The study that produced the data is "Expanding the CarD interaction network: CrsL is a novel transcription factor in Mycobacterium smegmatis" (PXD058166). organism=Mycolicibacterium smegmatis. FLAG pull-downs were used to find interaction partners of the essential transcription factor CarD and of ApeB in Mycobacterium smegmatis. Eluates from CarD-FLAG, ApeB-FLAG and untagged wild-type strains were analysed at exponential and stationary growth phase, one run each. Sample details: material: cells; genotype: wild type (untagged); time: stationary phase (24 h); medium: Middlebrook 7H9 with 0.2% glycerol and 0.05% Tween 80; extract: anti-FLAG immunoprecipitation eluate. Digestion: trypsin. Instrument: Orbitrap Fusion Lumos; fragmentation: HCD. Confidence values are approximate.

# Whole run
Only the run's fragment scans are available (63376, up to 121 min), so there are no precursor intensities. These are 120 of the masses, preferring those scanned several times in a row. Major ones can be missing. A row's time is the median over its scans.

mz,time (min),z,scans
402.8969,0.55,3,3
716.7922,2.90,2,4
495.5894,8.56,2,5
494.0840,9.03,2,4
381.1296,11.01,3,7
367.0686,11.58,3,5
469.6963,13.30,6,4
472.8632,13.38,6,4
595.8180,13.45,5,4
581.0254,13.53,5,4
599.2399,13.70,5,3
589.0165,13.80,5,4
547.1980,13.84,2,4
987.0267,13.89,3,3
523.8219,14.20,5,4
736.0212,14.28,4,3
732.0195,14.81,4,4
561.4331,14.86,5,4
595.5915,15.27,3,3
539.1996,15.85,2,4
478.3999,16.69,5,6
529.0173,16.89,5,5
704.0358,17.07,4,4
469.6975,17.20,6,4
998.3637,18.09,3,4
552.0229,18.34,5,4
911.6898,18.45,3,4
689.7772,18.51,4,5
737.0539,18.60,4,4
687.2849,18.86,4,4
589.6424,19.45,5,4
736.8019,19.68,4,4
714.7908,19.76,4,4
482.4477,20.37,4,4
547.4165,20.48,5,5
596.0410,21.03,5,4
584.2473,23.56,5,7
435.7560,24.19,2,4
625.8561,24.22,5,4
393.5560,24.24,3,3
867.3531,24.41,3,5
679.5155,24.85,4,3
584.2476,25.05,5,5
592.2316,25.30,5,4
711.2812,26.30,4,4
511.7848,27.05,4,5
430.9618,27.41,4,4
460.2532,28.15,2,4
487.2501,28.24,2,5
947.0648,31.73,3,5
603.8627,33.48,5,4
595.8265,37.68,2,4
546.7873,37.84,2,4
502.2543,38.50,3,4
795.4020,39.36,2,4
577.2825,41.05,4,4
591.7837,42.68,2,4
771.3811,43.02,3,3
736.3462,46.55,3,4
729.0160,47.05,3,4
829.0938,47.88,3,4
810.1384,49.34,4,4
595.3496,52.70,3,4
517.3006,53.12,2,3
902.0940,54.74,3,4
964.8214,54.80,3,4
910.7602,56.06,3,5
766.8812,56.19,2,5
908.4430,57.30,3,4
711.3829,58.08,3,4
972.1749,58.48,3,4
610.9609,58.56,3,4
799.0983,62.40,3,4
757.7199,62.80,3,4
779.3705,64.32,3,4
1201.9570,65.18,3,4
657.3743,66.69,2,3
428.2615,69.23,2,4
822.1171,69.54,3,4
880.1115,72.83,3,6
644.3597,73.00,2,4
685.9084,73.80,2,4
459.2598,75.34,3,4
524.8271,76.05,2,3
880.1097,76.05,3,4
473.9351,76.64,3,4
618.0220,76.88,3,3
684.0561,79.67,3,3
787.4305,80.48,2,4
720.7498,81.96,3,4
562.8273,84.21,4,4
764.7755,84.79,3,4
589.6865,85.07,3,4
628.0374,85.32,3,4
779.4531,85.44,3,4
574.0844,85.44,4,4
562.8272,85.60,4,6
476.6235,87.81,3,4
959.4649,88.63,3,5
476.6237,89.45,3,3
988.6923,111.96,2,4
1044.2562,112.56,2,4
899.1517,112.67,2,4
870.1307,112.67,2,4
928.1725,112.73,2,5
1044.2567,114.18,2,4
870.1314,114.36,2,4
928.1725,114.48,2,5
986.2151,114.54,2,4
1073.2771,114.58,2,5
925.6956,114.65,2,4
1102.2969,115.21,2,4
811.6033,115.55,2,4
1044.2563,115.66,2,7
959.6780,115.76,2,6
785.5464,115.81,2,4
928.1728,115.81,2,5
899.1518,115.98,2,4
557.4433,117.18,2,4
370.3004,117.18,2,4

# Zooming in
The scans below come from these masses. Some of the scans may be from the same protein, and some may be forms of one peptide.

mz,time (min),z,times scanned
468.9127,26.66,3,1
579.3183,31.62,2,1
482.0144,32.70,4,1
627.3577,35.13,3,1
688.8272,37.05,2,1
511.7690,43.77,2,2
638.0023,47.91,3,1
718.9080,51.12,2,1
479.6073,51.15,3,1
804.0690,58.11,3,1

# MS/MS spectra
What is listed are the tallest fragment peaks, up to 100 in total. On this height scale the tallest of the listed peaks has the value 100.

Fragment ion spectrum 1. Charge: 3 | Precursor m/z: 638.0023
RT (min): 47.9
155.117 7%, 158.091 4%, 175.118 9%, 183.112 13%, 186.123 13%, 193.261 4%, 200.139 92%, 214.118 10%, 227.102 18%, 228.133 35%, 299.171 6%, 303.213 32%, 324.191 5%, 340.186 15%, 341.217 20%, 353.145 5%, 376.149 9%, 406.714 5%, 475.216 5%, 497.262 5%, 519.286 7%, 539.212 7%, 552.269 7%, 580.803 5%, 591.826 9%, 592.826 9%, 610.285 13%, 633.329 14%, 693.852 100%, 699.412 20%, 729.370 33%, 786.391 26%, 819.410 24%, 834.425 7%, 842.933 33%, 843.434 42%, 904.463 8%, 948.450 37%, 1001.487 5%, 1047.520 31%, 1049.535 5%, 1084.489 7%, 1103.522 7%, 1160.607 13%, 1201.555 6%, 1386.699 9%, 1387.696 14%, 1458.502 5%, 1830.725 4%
Explained peaks:
m/z 158.091: y1-NH3
m/z 175.118: y1
m/z 200.139: a2
m/z 227.102: int. PE
m/z 228.133: b2
m/z 299.171: int. LNA
m/z 303.213: y2
m/z 324.191: b3-NH3
m/z 340.186: int. PEI
m/z 341.217: b3
m/z 519.286: y4
m/z 580.803: y9^2
m/z 633.329: y5
m/z 693.852: y11^2
m/z 729.370: y12^2
m/z 786.391: y13^2
m/z 819.410: y6
m/z 834.425: y14-NH3^2
m/z 842.933: y14^2
m/z 843.434: y14^2 iso1
m/z 948.450: y7
m/z 1047.520: y8
m/z 1160.607: y9
m/z 1386.699: y11
m/z 1387.696: y11 iso1
First choice: NLLNAPEIVEWNTDKR [99%]

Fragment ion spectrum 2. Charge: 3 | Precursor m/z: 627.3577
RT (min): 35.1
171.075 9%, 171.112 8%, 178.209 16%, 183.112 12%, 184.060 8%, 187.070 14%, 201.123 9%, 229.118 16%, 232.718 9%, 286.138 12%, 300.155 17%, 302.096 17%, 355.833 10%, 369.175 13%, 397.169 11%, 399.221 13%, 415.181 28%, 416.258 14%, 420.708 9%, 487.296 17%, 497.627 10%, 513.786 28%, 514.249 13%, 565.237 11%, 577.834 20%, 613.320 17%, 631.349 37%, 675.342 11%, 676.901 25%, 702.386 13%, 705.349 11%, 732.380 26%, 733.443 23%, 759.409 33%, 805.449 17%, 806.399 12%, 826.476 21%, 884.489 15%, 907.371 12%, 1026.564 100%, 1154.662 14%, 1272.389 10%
Explained peaks:
m/z 171.112: int. AV
m/z 187.070: int. GE
m/z 201.123: a2
m/z 229.118: b2
m/z 286.138: b3
m/z 300.155: int. GEI
m/z 302.096: int. DGE
m/z 397.169: b4-H2O
m/z 399.221: int. GEIV
m/z 415.181: b4
m/z 416.258: y4
m/z 487.296: y5
m/z 513.786: y12^2
m/z 577.834: y13^2
m/z 631.349: y7
m/z 676.901: y15^2
m/z 702.386: y8
m/z 733.443: y16^2
m/z 759.409: y9
m/z 826.476: y18^2
m/z 1026.564: y12
m/z 1154.662: y13
First choice: LDGEIVVKPAVGAGSAGALR [99%]

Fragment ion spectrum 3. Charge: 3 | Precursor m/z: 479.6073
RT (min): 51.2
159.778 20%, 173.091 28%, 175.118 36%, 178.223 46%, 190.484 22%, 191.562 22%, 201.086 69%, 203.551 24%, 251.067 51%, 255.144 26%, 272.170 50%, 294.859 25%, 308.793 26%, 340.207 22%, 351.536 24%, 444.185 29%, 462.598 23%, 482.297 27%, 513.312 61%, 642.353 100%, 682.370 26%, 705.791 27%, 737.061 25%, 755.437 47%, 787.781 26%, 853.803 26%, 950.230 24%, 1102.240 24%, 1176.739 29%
Explained peaks:
m/z 173.091: a2
m/z 175.118: y1
m/z 201.086: b2
m/z 255.144: y2-NH3
m/z 272.170: y2
m/z 482.297: int. PSLAI
m/z 513.312: y4
m/z 642.353: y5
m/z 682.370: b7
m/z 755.437: y6
First choice: AELPSLAIEQIPR [99%]

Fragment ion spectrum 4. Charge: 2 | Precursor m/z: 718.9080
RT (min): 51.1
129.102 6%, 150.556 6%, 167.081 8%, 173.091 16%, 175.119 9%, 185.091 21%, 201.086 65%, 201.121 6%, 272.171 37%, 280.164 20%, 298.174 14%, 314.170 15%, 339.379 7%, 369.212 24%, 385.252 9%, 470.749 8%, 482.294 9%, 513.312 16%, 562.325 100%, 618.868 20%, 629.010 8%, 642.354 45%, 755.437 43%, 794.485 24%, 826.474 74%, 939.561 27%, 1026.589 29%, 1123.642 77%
Same neutral mass as scan 3, in a different charge state and at about the same time. Shared peaks include scan 3's b2, y1, y2, y4, y5 and y6.
Explained peaks:
m/z 167.081: int. PS-H2O
m/z 173.091: a2
m/z 175.119: y1
m/z 185.091: int. PS
m/z 201.086: b2
m/z 201.121: int. SL
m/z 272.171: y2
m/z 280.164: int. LPS-H2O
m/z 298.174: int. LPS
m/z 314.170: b3
m/z 369.212: int. PSLA
m/z 385.252: y3
m/z 482.294: int. PSLAI
m/z 513.312: y4
m/z 562.325: y10^2
m/z 618.868: y11^2
m/z 642.354: y5
m/z 755.437: y6
m/z 826.474: y7
m/z 939.561: y8
m/z 1026.589: y9
m/z 1123.642: y10
First choice: AELPSLAIEQIPR [99%]

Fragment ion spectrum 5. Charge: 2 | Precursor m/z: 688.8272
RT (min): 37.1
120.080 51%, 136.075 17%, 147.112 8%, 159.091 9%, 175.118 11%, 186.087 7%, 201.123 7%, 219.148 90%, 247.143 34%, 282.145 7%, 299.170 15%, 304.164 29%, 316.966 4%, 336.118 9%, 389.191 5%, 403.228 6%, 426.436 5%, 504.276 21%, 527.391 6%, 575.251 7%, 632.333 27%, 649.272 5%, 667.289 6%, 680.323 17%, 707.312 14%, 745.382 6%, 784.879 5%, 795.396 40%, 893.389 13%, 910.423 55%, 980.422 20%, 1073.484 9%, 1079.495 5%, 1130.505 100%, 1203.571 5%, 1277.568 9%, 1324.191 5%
Explained peaks:
m/z 120.080: imm. F
m/z 136.075: imm. Y
m/z 175.118: y1
m/z 201.123: int. TV
m/z 219.148: a2
m/z 247.143: b2
m/z 304.164: b3
m/z 336.118: int. GYD
m/z 403.228: y3
m/z 504.276: y4
m/z 632.333: y5
m/z 795.396: y6
m/z 893.389: y7-NH3
m/z 910.423: y7
m/z 1073.484: b9
m/z 1130.505: y9
m/z 1277.568: y10
First choice: VFGYDYQTVER [99%]

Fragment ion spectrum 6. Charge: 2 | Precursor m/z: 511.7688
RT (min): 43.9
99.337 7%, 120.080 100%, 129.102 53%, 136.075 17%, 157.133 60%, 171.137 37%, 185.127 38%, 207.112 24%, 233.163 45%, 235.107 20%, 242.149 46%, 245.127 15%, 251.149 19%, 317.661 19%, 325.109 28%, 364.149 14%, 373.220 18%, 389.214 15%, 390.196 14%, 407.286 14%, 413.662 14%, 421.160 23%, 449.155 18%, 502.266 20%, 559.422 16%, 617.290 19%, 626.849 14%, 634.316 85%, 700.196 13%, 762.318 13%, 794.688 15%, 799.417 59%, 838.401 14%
Explained peaks:
m/z 120.080: imm. F
m/z 157.133: a2
m/z 185.127: b2
m/z 242.149: b3
m/z 245.127: int. FP
m/z 317.661: y5^2
m/z 373.220: int. PFK
m/z 389.214: b4
m/z 390.196: y3
m/z 502.266: int. PFKE
m/z 617.290: y5-NH3
m/z 634.316: y5
m/z 838.401: y7
First choice: ALGFPFKEN [98%]

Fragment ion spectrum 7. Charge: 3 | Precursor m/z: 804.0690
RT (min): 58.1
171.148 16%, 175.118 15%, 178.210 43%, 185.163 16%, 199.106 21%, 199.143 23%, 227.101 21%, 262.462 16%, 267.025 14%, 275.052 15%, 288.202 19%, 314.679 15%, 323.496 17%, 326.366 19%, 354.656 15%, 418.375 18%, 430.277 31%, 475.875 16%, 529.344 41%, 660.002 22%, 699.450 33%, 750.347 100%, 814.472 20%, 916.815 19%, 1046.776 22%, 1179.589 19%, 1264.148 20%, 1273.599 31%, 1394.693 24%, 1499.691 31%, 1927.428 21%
Explained peaks:
m/z 171.148: a2
m/z 175.118: y1
m/z 199.106: int. PE-CO
m/z 199.143: b2
m/z 227.101: int. PE
m/z 288.202: y2
m/z 430.277: y4
m/z 529.344: y5
m/z 699.450: y7
m/z 750.347: y15^2
m/z 814.472: y8
m/z 1273.599: y13
m/z 1499.691: y15
First choice: VVLASC[Carbamidomethyl]PALPEGDGDDDGLVAALR [90%]

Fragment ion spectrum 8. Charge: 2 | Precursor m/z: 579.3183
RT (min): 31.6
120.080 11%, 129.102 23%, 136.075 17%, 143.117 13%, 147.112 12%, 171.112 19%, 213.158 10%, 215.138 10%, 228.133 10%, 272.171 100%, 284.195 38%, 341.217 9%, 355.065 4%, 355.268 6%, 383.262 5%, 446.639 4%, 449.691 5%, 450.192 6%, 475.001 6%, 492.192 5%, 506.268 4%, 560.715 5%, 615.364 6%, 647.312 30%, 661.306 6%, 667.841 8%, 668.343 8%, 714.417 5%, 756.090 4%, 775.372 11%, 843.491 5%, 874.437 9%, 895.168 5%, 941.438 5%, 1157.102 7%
Explained peaks:
m/z 136.075: imm. Y
m/z 143.117: a2
m/z 171.112: b2
m/z 213.158: int. VL
m/z 228.133: int. VQ
m/z 272.171: y2
m/z 284.195: b3
m/z 341.217: int. LVQ
m/z 355.268: a4
m/z 383.262: b4
m/z 647.312: y5
m/z 775.372: y6
m/z 874.437: y7
First choice: AVLVQPYDPR [99%]

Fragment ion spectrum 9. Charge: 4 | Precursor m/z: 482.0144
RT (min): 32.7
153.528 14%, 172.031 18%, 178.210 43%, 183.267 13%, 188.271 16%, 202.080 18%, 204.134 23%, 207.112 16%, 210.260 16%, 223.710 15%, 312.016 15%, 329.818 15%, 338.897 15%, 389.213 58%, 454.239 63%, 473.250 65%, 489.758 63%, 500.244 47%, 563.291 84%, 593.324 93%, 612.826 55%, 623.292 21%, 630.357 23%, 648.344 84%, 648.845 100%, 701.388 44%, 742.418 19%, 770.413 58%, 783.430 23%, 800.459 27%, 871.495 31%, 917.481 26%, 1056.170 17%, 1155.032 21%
Explained peaks:
m/z 204.134: y2
m/z 207.112: a2
m/z 389.213: y4
m/z 500.244: y5-NH3
m/z 563.291: b11^2
m/z 593.324: y18^3
m/z 612.826: b12^2
m/z 630.357: y6
m/z 648.344: b13^2
m/z 648.845: b13^2 iso1
m/z 701.388: y7
m/z 783.430: y8-NH3
m/z 800.459: y8
m/z 871.495: y9
m/z 917.481: b9
First choice: FSDRVGALAHAVALQGQGK [90%]

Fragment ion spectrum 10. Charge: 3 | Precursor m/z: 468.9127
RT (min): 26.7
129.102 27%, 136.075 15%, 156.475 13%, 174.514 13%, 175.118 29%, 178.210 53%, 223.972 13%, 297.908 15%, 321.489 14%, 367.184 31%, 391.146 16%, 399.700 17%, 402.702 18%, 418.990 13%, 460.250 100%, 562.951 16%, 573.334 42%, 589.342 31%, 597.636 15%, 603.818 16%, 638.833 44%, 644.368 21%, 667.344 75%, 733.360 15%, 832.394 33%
Explained peaks:
m/z 175.118: y1
m/z 460.250: y4
m/z 573.334: y5
m/z 638.833: y11^2
m/z 644.368: y6
m/z 667.344: y12^2
m/z 832.394: b8
First choice: AGAEREFALGVER [99%]

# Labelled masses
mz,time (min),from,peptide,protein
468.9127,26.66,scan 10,AGAEREFALGVER,O-ureido-D-serine cyclo-ligase (I7G1A1)
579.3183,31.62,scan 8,AVLVQPYDPR,O-ureido-D-serine cyclo-ligase (I7G1A1)
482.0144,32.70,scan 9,FSDRVGALAHAVALQGQGK,O-ureido-D-serine cyclo-ligase (I7G1A1)
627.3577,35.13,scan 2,LDGEIVVKPAVGAGSAGALR,O-ureido-D-serine cyclo-ligase (I7G1A1)
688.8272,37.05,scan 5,VFGYDYQTVER,Conserved MCE-associated protein (I7G956)
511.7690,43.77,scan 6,ALGFPFKEN,rplE
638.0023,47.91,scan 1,NLLNAPEIVEWNTDKR,O-ureido-D-serine cyclo-ligase (I7G1A1)
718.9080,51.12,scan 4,AELPSLAIEQIPR,Conserved MCE-associated protein (I7G956)
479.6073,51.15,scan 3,AELPSLAIEQIPR,Conserved MCE-associated protein (I7G956)
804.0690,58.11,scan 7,VVLASC[Carbamidomethyl]PALPEGDGDDDGLVAALR,O-ureido-D-serine cyclo-ligase (I7G1A1)

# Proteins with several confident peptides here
- Scans 1, 2, 7, 8, 9 and 10: 6 peptides of O-ureido-D-serine cyclo-ligase (MSMEI_3028, I7G1A1). These scans cover residues 13-36, 82-97, 131-179 and 292-304 of its 319 residues.
- Scans 3, 4 and 5: 2 peptides of Conserved MCE-associated protein (MSMEI_5733, I7G956). These scans cover residues 42-65 of its 161 residues.